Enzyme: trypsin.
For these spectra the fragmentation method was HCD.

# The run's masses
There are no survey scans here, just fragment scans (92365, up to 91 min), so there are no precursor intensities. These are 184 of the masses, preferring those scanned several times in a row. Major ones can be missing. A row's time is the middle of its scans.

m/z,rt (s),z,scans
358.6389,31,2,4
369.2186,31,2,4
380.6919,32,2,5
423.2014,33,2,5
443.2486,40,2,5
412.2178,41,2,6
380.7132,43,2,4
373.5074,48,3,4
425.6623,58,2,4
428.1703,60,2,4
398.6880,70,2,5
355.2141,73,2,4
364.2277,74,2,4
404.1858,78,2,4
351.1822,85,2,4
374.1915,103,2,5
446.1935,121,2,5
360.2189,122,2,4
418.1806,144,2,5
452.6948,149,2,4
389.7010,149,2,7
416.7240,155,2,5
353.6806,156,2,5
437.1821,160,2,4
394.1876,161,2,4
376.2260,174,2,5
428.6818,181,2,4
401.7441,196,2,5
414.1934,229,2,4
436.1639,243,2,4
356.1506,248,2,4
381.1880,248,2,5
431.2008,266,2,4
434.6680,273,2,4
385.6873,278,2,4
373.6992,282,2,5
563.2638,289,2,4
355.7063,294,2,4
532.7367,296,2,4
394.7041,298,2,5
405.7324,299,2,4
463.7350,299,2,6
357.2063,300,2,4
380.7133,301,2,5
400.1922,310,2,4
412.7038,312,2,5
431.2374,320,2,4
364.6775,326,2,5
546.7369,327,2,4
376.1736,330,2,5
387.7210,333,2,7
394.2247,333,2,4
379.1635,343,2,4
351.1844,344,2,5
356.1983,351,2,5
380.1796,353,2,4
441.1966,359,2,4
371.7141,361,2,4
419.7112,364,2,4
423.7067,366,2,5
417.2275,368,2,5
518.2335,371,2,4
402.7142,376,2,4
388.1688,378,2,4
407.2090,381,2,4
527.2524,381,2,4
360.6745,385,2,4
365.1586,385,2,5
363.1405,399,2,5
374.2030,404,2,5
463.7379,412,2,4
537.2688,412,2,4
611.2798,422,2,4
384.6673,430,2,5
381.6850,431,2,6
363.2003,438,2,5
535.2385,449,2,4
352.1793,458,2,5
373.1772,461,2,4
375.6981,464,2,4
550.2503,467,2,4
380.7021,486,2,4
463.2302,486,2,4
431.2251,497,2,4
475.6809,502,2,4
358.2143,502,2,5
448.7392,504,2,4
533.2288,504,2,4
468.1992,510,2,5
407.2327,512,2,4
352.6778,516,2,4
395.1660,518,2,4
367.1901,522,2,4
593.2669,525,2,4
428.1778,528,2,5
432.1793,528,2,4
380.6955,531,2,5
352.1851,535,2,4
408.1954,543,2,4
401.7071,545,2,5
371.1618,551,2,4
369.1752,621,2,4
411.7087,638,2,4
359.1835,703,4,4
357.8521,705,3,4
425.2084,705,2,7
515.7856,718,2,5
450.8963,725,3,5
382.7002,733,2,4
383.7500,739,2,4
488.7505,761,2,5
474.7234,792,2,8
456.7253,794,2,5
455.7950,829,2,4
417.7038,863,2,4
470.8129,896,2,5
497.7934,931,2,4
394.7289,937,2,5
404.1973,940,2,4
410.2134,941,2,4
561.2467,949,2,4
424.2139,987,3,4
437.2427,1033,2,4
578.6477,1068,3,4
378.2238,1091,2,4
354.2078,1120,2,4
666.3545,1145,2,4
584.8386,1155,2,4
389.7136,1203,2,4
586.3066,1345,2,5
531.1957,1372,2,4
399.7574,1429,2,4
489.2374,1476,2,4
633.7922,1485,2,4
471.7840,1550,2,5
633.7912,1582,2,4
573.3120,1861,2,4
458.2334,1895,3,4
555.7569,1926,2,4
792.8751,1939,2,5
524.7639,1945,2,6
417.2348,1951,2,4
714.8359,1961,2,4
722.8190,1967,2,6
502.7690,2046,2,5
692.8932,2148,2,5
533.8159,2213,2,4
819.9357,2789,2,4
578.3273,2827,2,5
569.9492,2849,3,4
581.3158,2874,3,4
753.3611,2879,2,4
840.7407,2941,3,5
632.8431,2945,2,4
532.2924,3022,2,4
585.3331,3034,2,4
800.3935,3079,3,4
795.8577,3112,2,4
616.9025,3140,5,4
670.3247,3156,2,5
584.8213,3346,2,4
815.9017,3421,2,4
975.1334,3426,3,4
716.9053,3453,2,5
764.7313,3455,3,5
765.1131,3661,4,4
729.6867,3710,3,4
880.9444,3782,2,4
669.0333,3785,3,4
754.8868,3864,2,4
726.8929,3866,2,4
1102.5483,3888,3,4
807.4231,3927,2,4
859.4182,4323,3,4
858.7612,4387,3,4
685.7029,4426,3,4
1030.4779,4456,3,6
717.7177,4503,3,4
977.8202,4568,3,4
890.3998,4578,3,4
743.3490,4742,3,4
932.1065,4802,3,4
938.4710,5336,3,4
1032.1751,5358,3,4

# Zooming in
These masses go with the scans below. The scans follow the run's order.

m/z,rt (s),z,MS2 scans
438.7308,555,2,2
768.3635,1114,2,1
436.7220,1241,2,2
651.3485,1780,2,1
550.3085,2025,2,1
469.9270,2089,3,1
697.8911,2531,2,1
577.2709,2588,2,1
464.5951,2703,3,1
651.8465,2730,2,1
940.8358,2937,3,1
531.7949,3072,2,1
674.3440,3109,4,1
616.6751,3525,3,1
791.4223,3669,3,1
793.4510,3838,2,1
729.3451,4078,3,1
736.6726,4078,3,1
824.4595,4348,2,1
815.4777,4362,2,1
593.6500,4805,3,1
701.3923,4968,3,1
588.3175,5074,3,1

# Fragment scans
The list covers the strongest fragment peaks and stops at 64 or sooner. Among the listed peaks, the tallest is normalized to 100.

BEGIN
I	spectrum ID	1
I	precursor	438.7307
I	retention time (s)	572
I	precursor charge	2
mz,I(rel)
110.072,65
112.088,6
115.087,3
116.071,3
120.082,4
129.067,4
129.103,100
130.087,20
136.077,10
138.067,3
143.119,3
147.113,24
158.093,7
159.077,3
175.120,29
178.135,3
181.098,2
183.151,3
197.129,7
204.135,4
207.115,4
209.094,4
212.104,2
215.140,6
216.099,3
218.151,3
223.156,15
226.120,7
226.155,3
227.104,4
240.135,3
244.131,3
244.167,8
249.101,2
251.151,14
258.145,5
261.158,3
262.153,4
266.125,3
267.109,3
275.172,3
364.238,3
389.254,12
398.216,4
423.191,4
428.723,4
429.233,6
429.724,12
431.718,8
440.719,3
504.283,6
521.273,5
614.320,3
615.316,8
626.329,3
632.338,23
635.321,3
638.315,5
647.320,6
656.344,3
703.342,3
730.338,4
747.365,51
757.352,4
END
What each peak is: nothing assigned
First choice: none found

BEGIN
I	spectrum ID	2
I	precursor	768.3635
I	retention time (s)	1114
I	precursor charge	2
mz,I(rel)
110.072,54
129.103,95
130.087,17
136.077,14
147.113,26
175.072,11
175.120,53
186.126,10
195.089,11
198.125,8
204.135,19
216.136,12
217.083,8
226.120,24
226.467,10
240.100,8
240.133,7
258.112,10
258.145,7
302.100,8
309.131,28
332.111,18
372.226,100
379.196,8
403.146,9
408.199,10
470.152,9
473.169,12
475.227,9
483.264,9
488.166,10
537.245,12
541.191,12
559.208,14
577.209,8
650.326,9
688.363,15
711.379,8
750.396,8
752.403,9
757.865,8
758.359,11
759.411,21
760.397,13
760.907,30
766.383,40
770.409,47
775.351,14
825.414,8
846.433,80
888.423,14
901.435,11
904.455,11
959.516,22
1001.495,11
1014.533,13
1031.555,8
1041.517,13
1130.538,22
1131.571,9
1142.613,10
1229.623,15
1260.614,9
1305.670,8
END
What each peak is: 372.226 y3 | 129.103 y1-H2O | 846.433 y8 | 147.113 y1 | 959.516 y9 | 332.111 internal-TDD | 130.087 y1-NH3 | 688.363 y6 | 175.072 b2 | 488.166 b5-H2O | 258.112 b3-H2O | 403.146 internal-TDDA | 1260.614 y12 | 577.209 b6 | 302.100 internal-DDA | 258.145 y2-NH3
First choice: SSTDDAISASTQPQK (prob. 0.99)

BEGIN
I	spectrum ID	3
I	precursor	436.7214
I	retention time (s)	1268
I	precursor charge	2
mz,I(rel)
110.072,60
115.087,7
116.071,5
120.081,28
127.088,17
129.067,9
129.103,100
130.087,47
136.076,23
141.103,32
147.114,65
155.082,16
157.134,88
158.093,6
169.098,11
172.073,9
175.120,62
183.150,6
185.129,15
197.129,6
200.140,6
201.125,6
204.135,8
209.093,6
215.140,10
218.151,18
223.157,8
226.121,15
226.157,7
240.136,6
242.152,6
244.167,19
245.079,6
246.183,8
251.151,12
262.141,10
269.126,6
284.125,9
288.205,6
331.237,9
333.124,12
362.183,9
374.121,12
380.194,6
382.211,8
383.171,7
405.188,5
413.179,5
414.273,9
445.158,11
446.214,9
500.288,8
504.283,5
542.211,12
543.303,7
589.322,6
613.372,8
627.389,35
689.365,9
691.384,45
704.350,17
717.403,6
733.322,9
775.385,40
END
What each peak is: 129.103 y1-H2O | 147.114 y1 | 130.087 y1-NH3 | 775.385 y7 | 141.103 a2 | 218.151 y2 | 704.350 y6 | 374.121 internal-DEE | 542.211 b5 | 169.098 b2 | 445.158 internal-ADEE | 284.125 b3 | 331.237 y3 | 589.322 y5 | 200.140 y2-H2O | 201.125 y2-NH3
First choice: PADEELAK (prob. 0.99)

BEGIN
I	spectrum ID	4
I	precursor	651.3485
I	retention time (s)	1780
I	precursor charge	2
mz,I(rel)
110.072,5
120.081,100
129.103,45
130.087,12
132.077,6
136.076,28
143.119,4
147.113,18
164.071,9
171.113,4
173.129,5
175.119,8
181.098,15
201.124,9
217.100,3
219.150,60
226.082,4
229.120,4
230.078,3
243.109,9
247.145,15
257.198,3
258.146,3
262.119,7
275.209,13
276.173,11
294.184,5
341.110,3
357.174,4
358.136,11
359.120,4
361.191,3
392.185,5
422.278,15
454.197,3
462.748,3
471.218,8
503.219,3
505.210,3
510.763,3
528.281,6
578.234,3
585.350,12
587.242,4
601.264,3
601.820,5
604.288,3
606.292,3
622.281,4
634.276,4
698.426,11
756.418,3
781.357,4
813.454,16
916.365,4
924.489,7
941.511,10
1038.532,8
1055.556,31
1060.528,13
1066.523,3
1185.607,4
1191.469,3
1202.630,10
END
What each peak is: 120.081 Imm-F | 219.150 a2 | 129.103 y1-H2O | 1055.556 y8 | 136.076 Imm-Y | 147.113 y1 | 813.454 y6 | 247.145 b2 | 422.278 y3 | 275.209 y2 | 130.087 y1-NH3 | 276.173 internal-FK | 358.136 internal-NQD | 698.426 y5 | 941.511 y7 | 1202.630 y9 | 243.109 internal-NQ | 201.124 internal-DL-CO | 1038.532 y8-NH3 | 262.119 internal-FN | 924.489 y7-NH3 | 528.281 y8 2+ | 601.820 y9 2+ | 392.185 internal-DLY | 229.120 internal-DL | 587.242 b5-NH3 | 1185.607 y9-NH3 | 361.191 b3 | 462.748 y7-NH3 2+ | 257.198 y2-H2O | 505.210 internal-FNQD
First choice: VFNQDLYFKK (prob. 0.99)

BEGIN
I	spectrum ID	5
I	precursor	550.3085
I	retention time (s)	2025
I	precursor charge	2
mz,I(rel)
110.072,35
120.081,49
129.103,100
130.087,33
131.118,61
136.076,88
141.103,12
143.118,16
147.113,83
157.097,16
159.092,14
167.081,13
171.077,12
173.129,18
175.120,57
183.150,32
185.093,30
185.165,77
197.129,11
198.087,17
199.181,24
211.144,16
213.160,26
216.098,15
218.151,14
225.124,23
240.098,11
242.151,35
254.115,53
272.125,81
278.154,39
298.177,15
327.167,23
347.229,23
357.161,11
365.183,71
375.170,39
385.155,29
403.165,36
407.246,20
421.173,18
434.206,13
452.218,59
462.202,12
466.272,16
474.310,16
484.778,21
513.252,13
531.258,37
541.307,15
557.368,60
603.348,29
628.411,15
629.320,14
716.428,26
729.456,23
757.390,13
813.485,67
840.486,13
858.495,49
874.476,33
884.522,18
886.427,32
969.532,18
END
What each peak is: 813.485 y7 | 175.120 y1 | 603.348 y5 | 716.428 y6 | 407.246 y7 2+ | 884.522 y8 | 198.087 b2-H2O | 541.307 parent-H2O 2+ | 216.098 b2
First choice: QSAPLESVIR (prob. 0.90)

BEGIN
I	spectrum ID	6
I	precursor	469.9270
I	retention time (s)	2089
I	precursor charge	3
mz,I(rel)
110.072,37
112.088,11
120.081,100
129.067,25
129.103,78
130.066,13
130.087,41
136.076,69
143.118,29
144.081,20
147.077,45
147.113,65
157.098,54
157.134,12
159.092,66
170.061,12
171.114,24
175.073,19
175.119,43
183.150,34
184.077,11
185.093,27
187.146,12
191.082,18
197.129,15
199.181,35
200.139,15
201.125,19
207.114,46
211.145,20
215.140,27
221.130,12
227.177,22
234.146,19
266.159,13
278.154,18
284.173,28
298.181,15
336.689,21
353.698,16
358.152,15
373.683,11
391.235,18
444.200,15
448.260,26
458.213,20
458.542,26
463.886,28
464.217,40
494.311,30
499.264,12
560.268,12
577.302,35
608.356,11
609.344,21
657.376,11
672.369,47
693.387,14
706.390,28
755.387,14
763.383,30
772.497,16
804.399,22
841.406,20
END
What each peak is: 129.103 y1-H2O | 147.113 y1 | 157.098 a2 | 130.087 y1-NH3 | 110.072 Imm-H | 494.311 y4 | 284.173 y2 | 185.093 b2 | 298.181 b3 | 755.387 y6 | 499.264 y8 2+ | 608.356 y5
First choice: SPLLLEM[+15.9949]NPIHK (prob. 0.99)

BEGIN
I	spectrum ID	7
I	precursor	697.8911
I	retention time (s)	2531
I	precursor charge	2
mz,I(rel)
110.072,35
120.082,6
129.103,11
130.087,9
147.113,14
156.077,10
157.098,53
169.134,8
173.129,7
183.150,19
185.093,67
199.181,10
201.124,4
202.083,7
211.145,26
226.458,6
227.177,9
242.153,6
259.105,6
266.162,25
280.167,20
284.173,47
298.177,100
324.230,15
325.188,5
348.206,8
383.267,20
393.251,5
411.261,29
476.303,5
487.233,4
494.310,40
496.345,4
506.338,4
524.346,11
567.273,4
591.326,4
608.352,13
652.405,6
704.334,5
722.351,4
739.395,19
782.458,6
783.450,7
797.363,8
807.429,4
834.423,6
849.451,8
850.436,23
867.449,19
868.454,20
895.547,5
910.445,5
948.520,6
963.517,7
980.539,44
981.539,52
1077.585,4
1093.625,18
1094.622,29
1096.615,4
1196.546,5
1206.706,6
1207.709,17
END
What each peak is: 298.177 b3 | 185.093 b2 | 157.098 a2 | 284.173 y2 | 494.310 y4 | 110.072 Imm-H | 411.261 b4 | 211.145 internal-PL | 266.162 y2-H2O | 383.267 a4 | 280.167 b3-H2O | 739.395 y6 | 183.150 internal-PL-CO | 324.230 internal-PLL | 147.113 y1 | 608.352 y5 | 129.103 y1-H2O | 524.346 b5 | 199.181 internal-LL-CO | 227.177 internal-LL | 130.087 y1-NH3 | 348.206 internal-PIH | 963.517 y8-H2O | 476.303 y4-H2O | 393.251 b4-H2O | 325.188 internal-NPI | 1077.585 y9-NH3 | 591.326 y5-NH3 | 506.338 b5-H2O
First choice: SPLLLEMNPIHK with an M+3 precursor (prob. 0.99)

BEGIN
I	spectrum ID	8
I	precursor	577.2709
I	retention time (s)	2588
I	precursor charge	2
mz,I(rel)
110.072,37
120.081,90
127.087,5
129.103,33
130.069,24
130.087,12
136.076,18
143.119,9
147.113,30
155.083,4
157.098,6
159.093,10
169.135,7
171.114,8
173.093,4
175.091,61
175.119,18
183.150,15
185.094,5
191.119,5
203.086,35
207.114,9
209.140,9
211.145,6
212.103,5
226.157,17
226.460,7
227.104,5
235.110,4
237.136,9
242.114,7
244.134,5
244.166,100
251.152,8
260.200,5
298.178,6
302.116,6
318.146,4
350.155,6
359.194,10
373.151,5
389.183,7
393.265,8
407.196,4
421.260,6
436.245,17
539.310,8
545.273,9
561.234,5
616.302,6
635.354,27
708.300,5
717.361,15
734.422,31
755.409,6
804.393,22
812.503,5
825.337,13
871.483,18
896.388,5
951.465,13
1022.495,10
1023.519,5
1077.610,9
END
What each peak is: 244.166 y2 | 120.081 Imm-F | 175.091 a2 | 203.086 b2 | 129.103 y1-H2O | 147.113 y1 | 804.393 y7 | 226.157 y2-H2O | 717.361 y6 | 951.465 y8 | 130.087 y1-NH3 | 159.093 Imm-W | 1022.495 y9 | 359.194 y3 | 207.114 internal-FS-CO | 545.273 y4 | 350.155 b3 | 302.116 internal-WD | 373.151 internal-AWD | 407.196 internal-AFST | 155.083 internal-TA-H2O | 173.093 internal-TA | 235.110 internal-FS
First choice: MAFSTAWDPK (prob. 0.99)

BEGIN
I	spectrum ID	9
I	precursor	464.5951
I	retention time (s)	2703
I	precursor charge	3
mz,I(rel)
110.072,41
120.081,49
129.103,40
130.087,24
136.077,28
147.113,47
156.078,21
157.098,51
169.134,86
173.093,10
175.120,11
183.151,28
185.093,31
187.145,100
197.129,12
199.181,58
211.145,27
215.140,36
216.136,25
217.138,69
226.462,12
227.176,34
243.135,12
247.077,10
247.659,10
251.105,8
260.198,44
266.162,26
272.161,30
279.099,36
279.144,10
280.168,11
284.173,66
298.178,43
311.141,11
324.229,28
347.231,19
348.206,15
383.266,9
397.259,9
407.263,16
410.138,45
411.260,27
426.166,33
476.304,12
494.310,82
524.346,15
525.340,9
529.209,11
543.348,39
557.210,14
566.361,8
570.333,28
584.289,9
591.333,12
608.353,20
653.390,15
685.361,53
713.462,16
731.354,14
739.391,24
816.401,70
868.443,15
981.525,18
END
Compared with scan 6, the neutral mass is about 16.00 Da lighter. The peaks in common include that scan's b2, b3, y1, y2, y4 and y5. Moved by the same mass: that scan's y6 to 739.391.
What each peak is: 494.310 y4 | 284.173 y2 | 157.098 a2 | 147.113 y1 | 298.178 b3 | 110.072 Imm-H | 129.103 y1-H2O | 185.093 b2 | 324.229 internal-PLL | 411.260 b4 | 266.162 y2-H2O | 130.087 y1-NH3 | 739.391 y6 | 608.353 y5 | 981.525 y8 | 348.206 internal-PIH | 524.346 b5 | 868.443 y7 | 653.390 b6 | 476.304 y4-H2O | 591.333 y5-NH3 | 280.168 b3-H2O | 247.659 y4 2+ | 397.259 y3 | 383.266 a4 | 566.361 internal-PLLLE
First choice: SPLLLEMNPIHK (prob. 0.99)

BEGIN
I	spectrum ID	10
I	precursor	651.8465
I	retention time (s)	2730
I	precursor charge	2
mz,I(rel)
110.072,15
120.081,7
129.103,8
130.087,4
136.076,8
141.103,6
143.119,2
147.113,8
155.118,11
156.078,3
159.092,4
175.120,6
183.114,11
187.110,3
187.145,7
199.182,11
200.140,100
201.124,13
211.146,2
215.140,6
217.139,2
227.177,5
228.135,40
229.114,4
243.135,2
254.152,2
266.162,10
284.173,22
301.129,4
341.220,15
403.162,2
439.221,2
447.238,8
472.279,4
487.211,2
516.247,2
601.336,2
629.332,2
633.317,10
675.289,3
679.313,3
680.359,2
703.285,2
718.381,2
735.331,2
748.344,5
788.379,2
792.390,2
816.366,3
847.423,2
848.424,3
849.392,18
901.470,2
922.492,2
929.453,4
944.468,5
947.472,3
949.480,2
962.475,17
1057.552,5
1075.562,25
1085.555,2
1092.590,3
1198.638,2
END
What each peak is: 200.140 a2 | 228.135 b2 | 1075.562 y8 | 284.173 y2 | 849.392 y6 | 962.475 y7 | 341.220 b3 | 110.072 Imm-H | 199.182 internal-IL-CO | 266.162 y2-H2O | 633.317 y4 | 447.238 y3 | 147.113 y1 | 129.103 y1-H2O | 136.076 Imm-Y | 187.145 internal-LT-CO | 215.140 internal-LT | 227.177 internal-IL | 944.468 y7-H2O | 748.344 y5 | 1057.552 y8-H2O | 159.092 Imm-W | 301.129 internal-YH | 130.087 y1-NH3 | 403.162 internal-TDW | 516.247 internal-LTDW | 487.211 internal-WYH
First choice: NILLTDWYHK (prob. 0.99)

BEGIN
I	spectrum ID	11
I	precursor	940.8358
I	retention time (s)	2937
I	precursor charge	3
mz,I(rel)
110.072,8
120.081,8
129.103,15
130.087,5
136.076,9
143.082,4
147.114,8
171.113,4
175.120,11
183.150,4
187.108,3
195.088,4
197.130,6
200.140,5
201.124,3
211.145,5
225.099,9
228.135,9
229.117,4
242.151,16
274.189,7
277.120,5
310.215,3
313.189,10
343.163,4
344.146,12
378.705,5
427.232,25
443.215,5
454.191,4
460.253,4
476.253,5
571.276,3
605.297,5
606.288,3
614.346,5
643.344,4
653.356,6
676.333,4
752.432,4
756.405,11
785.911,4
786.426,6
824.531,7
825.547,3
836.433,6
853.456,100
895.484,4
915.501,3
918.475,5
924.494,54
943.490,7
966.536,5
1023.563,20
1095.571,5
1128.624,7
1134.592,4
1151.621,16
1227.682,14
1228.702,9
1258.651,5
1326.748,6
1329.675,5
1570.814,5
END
What each peak is: 853.456 y8 | 924.494 y9 | 427.232 y8 2+ | 1023.563 y10 | 1151.621 y11 | 242.151 b3 | 1227.682 b12 | 344.146 internal-VED | 175.120 y1 | 756.405 y7 | 313.189 b4 | 228.135 internal-VQ | 136.076 Imm-Y | 274.189 y2 | 653.356 internal-PLVVED | 836.433 y8-NH3 | 1326.748 b13 | 443.215 internal-VVED | 918.475 b9 | 605.297 b6 | 1570.814 b15 | 200.140 internal-VQ-CO | 476.253 b5 | 211.145 internal-PL | 614.346 b12 2+ | 378.705 y7 2+ | 785.911 b15 2+ | 143.082 b2 | 183.150 internal-PL-CO | 676.333 b7 | 171.113 internal-AV | 1134.592 y11-NH3 | 460.253 y4 | 343.163 internal-DVQ | 310.215 internal-PLV
First choice: AAVAYEANKPLVVEDVQVAPPQAGEVR (prob. 0.99)

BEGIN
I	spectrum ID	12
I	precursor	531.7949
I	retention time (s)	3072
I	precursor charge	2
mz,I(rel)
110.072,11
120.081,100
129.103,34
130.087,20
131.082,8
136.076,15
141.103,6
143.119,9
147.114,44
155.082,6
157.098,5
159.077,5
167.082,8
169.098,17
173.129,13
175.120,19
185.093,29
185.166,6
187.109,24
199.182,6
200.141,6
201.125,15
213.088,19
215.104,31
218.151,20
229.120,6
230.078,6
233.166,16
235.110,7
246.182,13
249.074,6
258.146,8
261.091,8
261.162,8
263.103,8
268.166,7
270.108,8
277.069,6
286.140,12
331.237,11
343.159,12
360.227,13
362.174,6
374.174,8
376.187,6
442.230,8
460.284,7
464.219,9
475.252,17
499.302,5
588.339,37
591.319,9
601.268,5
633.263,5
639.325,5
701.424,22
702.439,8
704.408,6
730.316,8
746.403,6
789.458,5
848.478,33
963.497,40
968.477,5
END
What each peak is: 120.081 Imm-F | 147.114 y1 | 588.339 b5 | 129.103 y1-H2O | 848.478 y7 | 215.104 b2 | 187.109 a2 | 701.424 y6 | 130.087 y1-NH3 | 475.252 b4 | 233.166 internal-FL-CO | 201.125 internal-LD-CO | 246.182 y2 | 360.227 y3 | 261.162 internal-FL | 263.103 internal-DF | 442.230 internal-LDNV | 235.110 internal-DF-CO | 362.174 b3 | 229.120 internal-LD | 230.078 internal-DN | 376.187 internal-DFL
First choice: VDFLLDNVK (prob. 0.99)

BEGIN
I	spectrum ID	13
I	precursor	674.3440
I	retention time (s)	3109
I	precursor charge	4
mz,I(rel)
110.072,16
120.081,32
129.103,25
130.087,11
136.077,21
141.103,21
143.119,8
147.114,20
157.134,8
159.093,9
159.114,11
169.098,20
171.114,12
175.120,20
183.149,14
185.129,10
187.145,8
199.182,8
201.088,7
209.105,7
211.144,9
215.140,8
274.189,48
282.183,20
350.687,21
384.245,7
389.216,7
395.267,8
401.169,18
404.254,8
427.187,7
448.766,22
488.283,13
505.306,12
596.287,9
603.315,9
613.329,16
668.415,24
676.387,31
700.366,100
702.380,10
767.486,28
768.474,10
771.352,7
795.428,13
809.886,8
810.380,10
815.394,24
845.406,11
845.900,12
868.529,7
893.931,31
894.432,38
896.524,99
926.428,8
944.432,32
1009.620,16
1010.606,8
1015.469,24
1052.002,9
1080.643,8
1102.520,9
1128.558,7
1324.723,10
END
What each peak is: 894.432 y16 2+ isotope | 893.931 y16 2+ | 129.103 y1-H2O | 136.077 Imm-Y | 141.103 a2 | 147.114 y1 | 169.098 b2 | 282.183 b3 | 401.169 internal-PTSD | 110.072 Imm-H | 613.329 y11 2+ | 795.428 b8 | 845.900 y15 2+ isotope | 845.406 y15 2+ | 130.087 y1-NH3 | 159.093 Imm-W | 1052.002 b19-H2O 2+ | 596.287 y16 3+ | 395.267 b4 | 404.254 y4 | 809.886 y14 2+
First choice: APILPTSDLPADYDWRDHGAVTGVK (prob. 0.90)

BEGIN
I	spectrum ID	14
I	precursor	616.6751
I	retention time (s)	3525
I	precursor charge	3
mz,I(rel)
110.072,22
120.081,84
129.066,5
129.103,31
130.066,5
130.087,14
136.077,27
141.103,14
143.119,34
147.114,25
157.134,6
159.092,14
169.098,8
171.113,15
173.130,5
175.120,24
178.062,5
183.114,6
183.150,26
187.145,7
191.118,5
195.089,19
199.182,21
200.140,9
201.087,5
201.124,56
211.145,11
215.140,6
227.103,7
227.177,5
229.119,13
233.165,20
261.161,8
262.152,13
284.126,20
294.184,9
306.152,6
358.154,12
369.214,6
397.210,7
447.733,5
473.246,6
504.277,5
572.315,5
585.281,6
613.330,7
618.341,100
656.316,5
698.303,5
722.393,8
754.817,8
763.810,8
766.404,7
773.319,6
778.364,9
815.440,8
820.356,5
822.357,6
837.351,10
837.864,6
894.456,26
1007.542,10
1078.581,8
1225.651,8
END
What each peak is: 120.081 Imm-F | 894.456 y9 | 175.120 y1 | 110.072 Imm-H | 199.182 a2 | 284.126 internal-PAD | 262.152 y2 | 1007.542 y10 | 1078.581 y11 | 1225.651 y12 | 766.404 y7 | 613.330 y12 2+ | 397.210 internal-IPAD | 473.246 y4 | 572.315 y5 | 227.177 b2 | 447.733 y9 2+ | 504.277 y10 2+
First choice: LIPADIFAIGAGHVNPSR (prob. 0.70); LLPADIFAIGAGHVNPSR (prob. 0.30)

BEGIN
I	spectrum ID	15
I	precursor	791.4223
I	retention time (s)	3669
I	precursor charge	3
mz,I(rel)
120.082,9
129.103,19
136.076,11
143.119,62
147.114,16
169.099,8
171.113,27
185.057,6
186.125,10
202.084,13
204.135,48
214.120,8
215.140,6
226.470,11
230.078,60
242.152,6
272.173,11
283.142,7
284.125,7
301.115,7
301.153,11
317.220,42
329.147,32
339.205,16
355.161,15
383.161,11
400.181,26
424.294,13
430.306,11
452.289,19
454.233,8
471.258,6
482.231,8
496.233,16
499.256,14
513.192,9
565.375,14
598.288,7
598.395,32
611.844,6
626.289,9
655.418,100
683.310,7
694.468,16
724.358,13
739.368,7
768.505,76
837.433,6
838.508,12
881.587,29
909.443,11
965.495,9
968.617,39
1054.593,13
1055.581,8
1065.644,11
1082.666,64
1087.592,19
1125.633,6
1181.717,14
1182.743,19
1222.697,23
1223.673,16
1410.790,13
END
What each peak is: 1222.697 y12 | 694.468 y6 | 1054.593 y10 | 838.508 y8 | 909.443 b9 | 272.173 y2 | 186.125 y3 2+ | 283.142 b3 | 611.844 y12 2+ | 1125.633 y11
First choice: ANPGPETIELQPASEGSPLLVPR (prob. 0.90)

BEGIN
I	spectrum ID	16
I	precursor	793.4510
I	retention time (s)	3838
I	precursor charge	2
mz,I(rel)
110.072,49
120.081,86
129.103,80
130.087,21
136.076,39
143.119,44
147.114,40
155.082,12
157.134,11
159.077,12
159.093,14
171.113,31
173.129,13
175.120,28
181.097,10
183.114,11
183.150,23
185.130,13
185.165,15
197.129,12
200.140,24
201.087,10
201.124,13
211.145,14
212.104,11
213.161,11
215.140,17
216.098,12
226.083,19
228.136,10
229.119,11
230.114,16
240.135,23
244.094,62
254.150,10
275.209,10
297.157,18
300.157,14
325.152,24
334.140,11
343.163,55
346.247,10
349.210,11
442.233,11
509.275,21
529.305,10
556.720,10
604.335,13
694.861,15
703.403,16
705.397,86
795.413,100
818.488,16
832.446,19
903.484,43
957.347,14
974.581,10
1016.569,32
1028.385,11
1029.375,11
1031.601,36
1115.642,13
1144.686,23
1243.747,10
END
What each peak is: 705.397 y7 | 120.081 Imm-F | 129.103 y1-H2O | 244.094 b2 | 343.163 b3 | 147.114 y1 | 1031.601 y11 | 325.152 b3-H2O | 1144.686 y12 | 509.275 y5 | 130.087 y1-NH3 | 226.083 b2-H2O | 818.488 y8 | 216.098 a2 | 442.233 b4 | 228.136 internal-LGG | 974.581 y10 | 254.150 internal-PVG | 1243.747 y13
First choice: ENVVLGGVIPVGTGFK (prob. 0.99)

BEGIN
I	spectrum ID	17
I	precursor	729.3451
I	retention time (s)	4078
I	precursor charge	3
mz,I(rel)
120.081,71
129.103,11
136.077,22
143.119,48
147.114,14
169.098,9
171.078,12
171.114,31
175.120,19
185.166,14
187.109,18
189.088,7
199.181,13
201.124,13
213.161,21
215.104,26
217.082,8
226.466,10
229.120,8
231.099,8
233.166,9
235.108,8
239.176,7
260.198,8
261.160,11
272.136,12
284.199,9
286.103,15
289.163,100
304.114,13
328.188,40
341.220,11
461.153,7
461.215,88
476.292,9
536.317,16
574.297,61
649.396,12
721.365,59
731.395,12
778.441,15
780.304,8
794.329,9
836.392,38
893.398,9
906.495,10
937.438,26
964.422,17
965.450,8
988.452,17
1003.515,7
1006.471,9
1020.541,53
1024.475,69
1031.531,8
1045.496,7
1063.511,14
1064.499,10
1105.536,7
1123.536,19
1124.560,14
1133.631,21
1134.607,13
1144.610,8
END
What each peak is: 289.163 y2 | 461.215 y4 | 120.081 Imm-F | 1024.475 y9 | 574.297 y5 | 721.365 y6 | 143.119 a2 | 836.392 y7 | 171.114 b2 | 937.438 y8 | 215.104 internal-DV | 136.077 Imm-Y | 175.120 y1 | 1123.536 y10 | 187.109 internal-VS | 964.422 b9 | 286.103 internal-STD-H2O | 1063.511 b10 | 304.114 internal-STD | 171.078 internal-ST-H2O | 272.136 y2-NH3 | 341.220 b4 | 261.160 internal-FI | 169.098 internal-VS-H2O | 1006.471 y9-H2O | 233.166 internal-FI-CO | 284.199 b3 | 217.082 internal-TD | 231.099 internal-TE | 1045.496 b10-H2O | 1105.536 y10-H2O | 189.088 internal-ST | 461.153 internal-TEDD
First choice: GILGYTEDDVVSTDFIGDNR (prob. 0.50); GILGYTEDDVVSTDFLGDNR (prob. 0.50)

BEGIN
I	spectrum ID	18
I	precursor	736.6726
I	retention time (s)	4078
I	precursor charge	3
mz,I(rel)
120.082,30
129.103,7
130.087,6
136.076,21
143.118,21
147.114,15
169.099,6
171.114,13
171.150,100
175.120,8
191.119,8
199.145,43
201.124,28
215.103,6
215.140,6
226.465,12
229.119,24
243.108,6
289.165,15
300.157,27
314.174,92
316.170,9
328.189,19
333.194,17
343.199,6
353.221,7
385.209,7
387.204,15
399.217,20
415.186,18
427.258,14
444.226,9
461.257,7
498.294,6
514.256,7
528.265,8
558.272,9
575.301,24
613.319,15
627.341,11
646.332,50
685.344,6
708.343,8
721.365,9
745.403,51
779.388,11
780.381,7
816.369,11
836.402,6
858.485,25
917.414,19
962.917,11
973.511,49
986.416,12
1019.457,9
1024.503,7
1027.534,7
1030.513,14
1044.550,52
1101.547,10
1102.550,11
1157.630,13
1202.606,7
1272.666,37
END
What each peak is: 120.082 Imm-F | 143.118 a2 | 136.076 Imm-Y | 289.165 y2 | 171.114 b2 | 986.416 b9 | 962.917 y17 2+ | 1019.457 y18 2+ | 721.365 y6 | 175.120 y1 | 836.402 y7
First choice: GILGYTEDDVVSTDFIGDNR + a sodium ion in place of a proton (+21.982 Da) (site open) (prob. 0.20); GILGYTEDDVVSTDFLGDNR and a sodium ion in place of a proton (+21.982 Da), position not fixed by the fragments (prob. 0.20)

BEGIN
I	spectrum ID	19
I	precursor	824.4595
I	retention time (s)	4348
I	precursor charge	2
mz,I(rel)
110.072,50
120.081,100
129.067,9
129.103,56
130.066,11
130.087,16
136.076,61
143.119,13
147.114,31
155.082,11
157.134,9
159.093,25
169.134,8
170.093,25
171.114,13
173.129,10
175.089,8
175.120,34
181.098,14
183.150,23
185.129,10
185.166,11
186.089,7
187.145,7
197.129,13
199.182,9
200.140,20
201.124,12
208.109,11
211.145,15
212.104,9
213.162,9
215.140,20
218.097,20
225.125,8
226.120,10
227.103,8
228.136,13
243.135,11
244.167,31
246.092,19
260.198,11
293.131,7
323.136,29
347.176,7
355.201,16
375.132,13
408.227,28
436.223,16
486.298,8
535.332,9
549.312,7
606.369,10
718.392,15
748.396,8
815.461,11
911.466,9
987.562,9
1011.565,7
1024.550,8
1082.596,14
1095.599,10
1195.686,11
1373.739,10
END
What each peak is: 120.081 Imm-F | 136.076 Imm-Y | 129.103 y1-H2O | 147.114 y1 | 323.136 b3-NH3 | 130.087 y1-NH3 | 436.223 b4-NH3 | 1082.596 y9 | 815.461 parent-H2O 2+ | 1195.686 y10 | 260.198 y2 | 208.109 b2-H2O | 226.120 b2 | 606.369 y5 | 1095.599 b10-H2O | 535.332 y4 | 911.466 b8-H2O | 748.396 b7-H2O | 1024.550 b9-H2O | 549.312 b5-NH3 | 1011.565 y8 | 347.176 internal-AFQ
First choice: QPNILAEYIAFQLK (prob. 0.99)

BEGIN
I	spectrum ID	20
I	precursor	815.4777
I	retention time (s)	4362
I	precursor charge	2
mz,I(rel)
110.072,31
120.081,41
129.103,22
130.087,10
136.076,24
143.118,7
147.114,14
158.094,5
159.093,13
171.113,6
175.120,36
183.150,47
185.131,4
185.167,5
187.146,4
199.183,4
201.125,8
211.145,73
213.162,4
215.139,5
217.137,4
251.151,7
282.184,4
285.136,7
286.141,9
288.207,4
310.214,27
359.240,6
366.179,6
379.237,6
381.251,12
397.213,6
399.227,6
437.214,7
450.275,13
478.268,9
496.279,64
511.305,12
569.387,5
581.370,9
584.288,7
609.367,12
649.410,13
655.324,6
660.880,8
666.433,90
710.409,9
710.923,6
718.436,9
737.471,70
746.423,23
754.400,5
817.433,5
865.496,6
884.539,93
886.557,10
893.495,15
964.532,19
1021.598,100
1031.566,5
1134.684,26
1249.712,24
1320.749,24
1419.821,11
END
What each peak is: 1021.598 y9 | 884.539 y8 | 666.433 y6 | 211.145 b2 | 737.471 y7 | 496.279 b5 | 183.150 a2 | 120.081 Imm-F | 175.120 y1 | 110.072 Imm-H | 310.214 b3 | 1134.684 y10 | 1320.749 y12 | 1249.712 y11 | 746.423 b7 | 964.532 b9 | 893.495 b8 | 649.410 y6-NH3 | 609.367 b6 | 511.305 y9 2+ | 381.251 b4 | 1419.821 y13 | 286.141 internal-VAD | 710.409 y13 2+ | 581.370 a6 | 478.268 b5-H2O | 660.880 y12 2+ | 437.214 internal-ADIH | 285.136 internal-HF | 251.151 internal-IH | 143.118 internal-VA-CO | 379.237 internal-APPI | 171.113 internal-VA | 359.240 y3 | 399.227 internal-LVAD | 865.496 a8 | 366.179 internal-DIH | 185.167 internal-LV-CO | 158.094 y1-NH3 | 282.184 internal-PIA | 213.162 internal-LV | 185.131 internal-IA | 288.207 y2
First choice: PLVADIHFAPPIALR (prob. 0.99)

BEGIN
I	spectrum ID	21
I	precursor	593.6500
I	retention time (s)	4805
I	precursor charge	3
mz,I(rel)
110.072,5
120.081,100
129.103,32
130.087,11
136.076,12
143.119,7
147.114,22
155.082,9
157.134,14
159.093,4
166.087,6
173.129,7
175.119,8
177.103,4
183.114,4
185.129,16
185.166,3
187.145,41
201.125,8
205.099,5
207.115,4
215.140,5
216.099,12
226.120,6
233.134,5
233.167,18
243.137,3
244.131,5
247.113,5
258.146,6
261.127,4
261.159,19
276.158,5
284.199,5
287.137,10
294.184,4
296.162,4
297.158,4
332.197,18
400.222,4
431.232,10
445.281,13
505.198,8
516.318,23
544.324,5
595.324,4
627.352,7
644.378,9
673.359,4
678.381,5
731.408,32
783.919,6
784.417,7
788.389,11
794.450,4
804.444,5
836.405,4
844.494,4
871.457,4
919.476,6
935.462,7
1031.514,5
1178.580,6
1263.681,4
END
What each peak is: 120.081 Imm-F | 129.103 y1-H2O | 731.408 y7 | 516.318 y5 | 147.114 y1 | 261.159 y2 | 332.197 y3 | 185.129 b2 | 157.134 a2 | 445.281 y4 | 216.099 internal-SQ | 130.087 y1-NH3 | 788.389 b7 | 431.232 b4 | 287.137 internal-SQA | 644.378 y6 | 505.198 internal-M[+15.9949]LED | 201.125 internal-LS | 627.352 y6-NH3 | 935.462 b8 | 173.129 internal-LS-CO | 284.199 b3 | 247.113 internal-VM[+15.9949] | 244.131 y2-NH3 | 544.324 b5 | 215.140 internal-LE-CO | 233.134 internal-M[+15.9949]L-CO | 673.359 b6 | 183.114 internal-LS-H2O | 844.494 y8 | 261.127 internal-M[+15.9949]L | 871.457 b8-CH4SO | 400.222 internal-LSQA | 243.137 internal-LE
First choice: ALVM[+15.9949]LEDFLSQALANK (prob. 0.99)

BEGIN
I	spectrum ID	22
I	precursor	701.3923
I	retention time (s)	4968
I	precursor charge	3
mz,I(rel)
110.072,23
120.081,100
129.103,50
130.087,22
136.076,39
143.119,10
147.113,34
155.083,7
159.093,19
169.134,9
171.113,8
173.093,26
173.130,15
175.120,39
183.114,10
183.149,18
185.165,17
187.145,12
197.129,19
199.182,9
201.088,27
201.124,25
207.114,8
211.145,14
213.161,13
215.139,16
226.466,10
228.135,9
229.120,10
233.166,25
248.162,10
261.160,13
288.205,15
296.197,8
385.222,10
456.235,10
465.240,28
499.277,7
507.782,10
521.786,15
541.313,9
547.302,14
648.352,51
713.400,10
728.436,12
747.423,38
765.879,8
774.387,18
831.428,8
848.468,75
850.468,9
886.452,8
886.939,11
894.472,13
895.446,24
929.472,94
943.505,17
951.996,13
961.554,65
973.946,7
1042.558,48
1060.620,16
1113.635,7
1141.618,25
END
What each peak is: 929.472 b9 | 848.468 y7 | 961.554 y8 | 648.352 y5 | 1042.558 b10 | 175.120 y1 | 747.423 y6 | 465.240 b9 2+ | 173.093 internal-TA | 1141.618 b11 | 201.124 internal-VT | 197.129 internal-LT-H2O | 185.165 internal-LV-CO | 215.139 internal-LT | 1060.620 y9 | 288.205 y2 | 521.786 b10 2+ | 173.130 internal-VT-CO | 547.302 y4 | 213.161 internal-LV | 187.145 internal-LT-CO | 229.120 internal-DL | 713.400 b7 | 183.114 internal-VT-H2O | 385.222 b3 | 456.235 b9-H2O 2+ | 850.468 y16-H2O 2+ | 541.313 b5 | 1113.635 a11 | 155.083 internal-TA-H2O
First choice: LRDGVTATDLVLTVTQMLR (prob. 0.99)

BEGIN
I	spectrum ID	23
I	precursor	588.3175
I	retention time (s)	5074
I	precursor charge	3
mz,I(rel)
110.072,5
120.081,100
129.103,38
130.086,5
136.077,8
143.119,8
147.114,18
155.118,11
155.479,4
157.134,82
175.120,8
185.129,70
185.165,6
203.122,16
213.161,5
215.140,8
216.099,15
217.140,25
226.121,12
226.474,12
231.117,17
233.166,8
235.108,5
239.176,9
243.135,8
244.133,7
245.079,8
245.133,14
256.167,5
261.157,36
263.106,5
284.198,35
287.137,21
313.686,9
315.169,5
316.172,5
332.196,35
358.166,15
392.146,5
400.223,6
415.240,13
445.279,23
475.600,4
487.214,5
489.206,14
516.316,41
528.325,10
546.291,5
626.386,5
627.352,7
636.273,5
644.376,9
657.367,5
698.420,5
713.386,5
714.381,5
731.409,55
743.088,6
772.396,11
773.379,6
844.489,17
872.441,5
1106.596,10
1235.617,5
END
Relative to scan 21, the neutral mass is about 16.00 Da lighter. Shared peaks include that scan's y1, y2, y3, y4, y5, y6, y7 and y8. Moved by the same mass: that scan's b4 to 415.240, b5 to 528.325, b6 to 657.367, b7 to 772.396.
What each peak is: 120.081 Imm-F | 157.134 a2 | 185.129 b2 | 731.409 y7 | 516.316 y5 | 129.103 y1-H2O | 261.157 y2 | 332.196 y3 | 284.198 b3 | 217.140 internal-ML-CO | 445.279 y4 | 287.137 internal-SQA | 147.114 y1 | 231.117 internal-VM | 844.489 y8 | 203.122 internal-VM-CO | 358.166 internal-LED | 216.099 internal-SQ | 489.206 internal-MLED | 245.133 internal-ML | 415.240 b4 | 772.396 b7 | 528.325 b5 | 1106.596 y10 | 644.376 y6 | 215.140 internal-LE-CO | 243.135 internal-LE | 245.079 internal-ED | 244.133 y2-NH3 | 627.352 y6-NH3 | 185.165 internal-LV-CO | 400.223 internal-LSQA | 213.161 internal-LV | 714.381 y7-NH3 | 235.108 internal-DF-CO | 256.167 internal-ALA | 263.106 internal-DF | 130.086 y1-NH3 | 315.169 y3-NH3 | 392.146 internal-EDF | 657.367 b6
First choice: ALVMLEDFLSQALANK (prob. 0.99)

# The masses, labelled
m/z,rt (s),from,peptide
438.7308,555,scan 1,unknown
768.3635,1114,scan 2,SSTDDAISASTQPQK
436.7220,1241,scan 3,PADEELAK
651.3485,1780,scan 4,VFNQDLYFKK
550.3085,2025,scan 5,QSAPLESVIR
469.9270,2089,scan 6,SPLLLEM[+15.9949]NPIHK
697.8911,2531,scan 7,SPLLLEMNPIHK with an M+3 precursor
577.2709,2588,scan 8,MAFSTAWDPK
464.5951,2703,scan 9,SPLLLEMNPIHK
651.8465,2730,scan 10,NILLTDWYHK
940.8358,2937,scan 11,AAVAYEANKPLVVEDVQVAPPQAGEVR
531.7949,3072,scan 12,VDFLLDNVK
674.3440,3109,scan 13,APILPTSDLPADYDWRDHGAVTGVK
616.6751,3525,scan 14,LIPADIFAIGAGHVNPSR (I or L uncertain)
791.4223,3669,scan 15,ANPGPETIELQPASEGSPLLVPR
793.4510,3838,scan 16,ENVVLGGVIPVGTGFK
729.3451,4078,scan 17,GILGYTEDDVVSTDFIGDNR (I or L uncertain)
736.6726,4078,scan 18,GILGYTEDDVVSTDFIGDNR + a sodium ion in place of a proton (+21.982 Da) (site open) (only a guess)
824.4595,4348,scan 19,QPNILAEYIAFQLK
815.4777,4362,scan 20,PLVADIHFAPPIALR
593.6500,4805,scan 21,ALVM[+15.9949]LEDFLSQALANK
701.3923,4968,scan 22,LRDGVTATDLVLTVTQMLR
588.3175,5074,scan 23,ALVMLEDFLSQALANK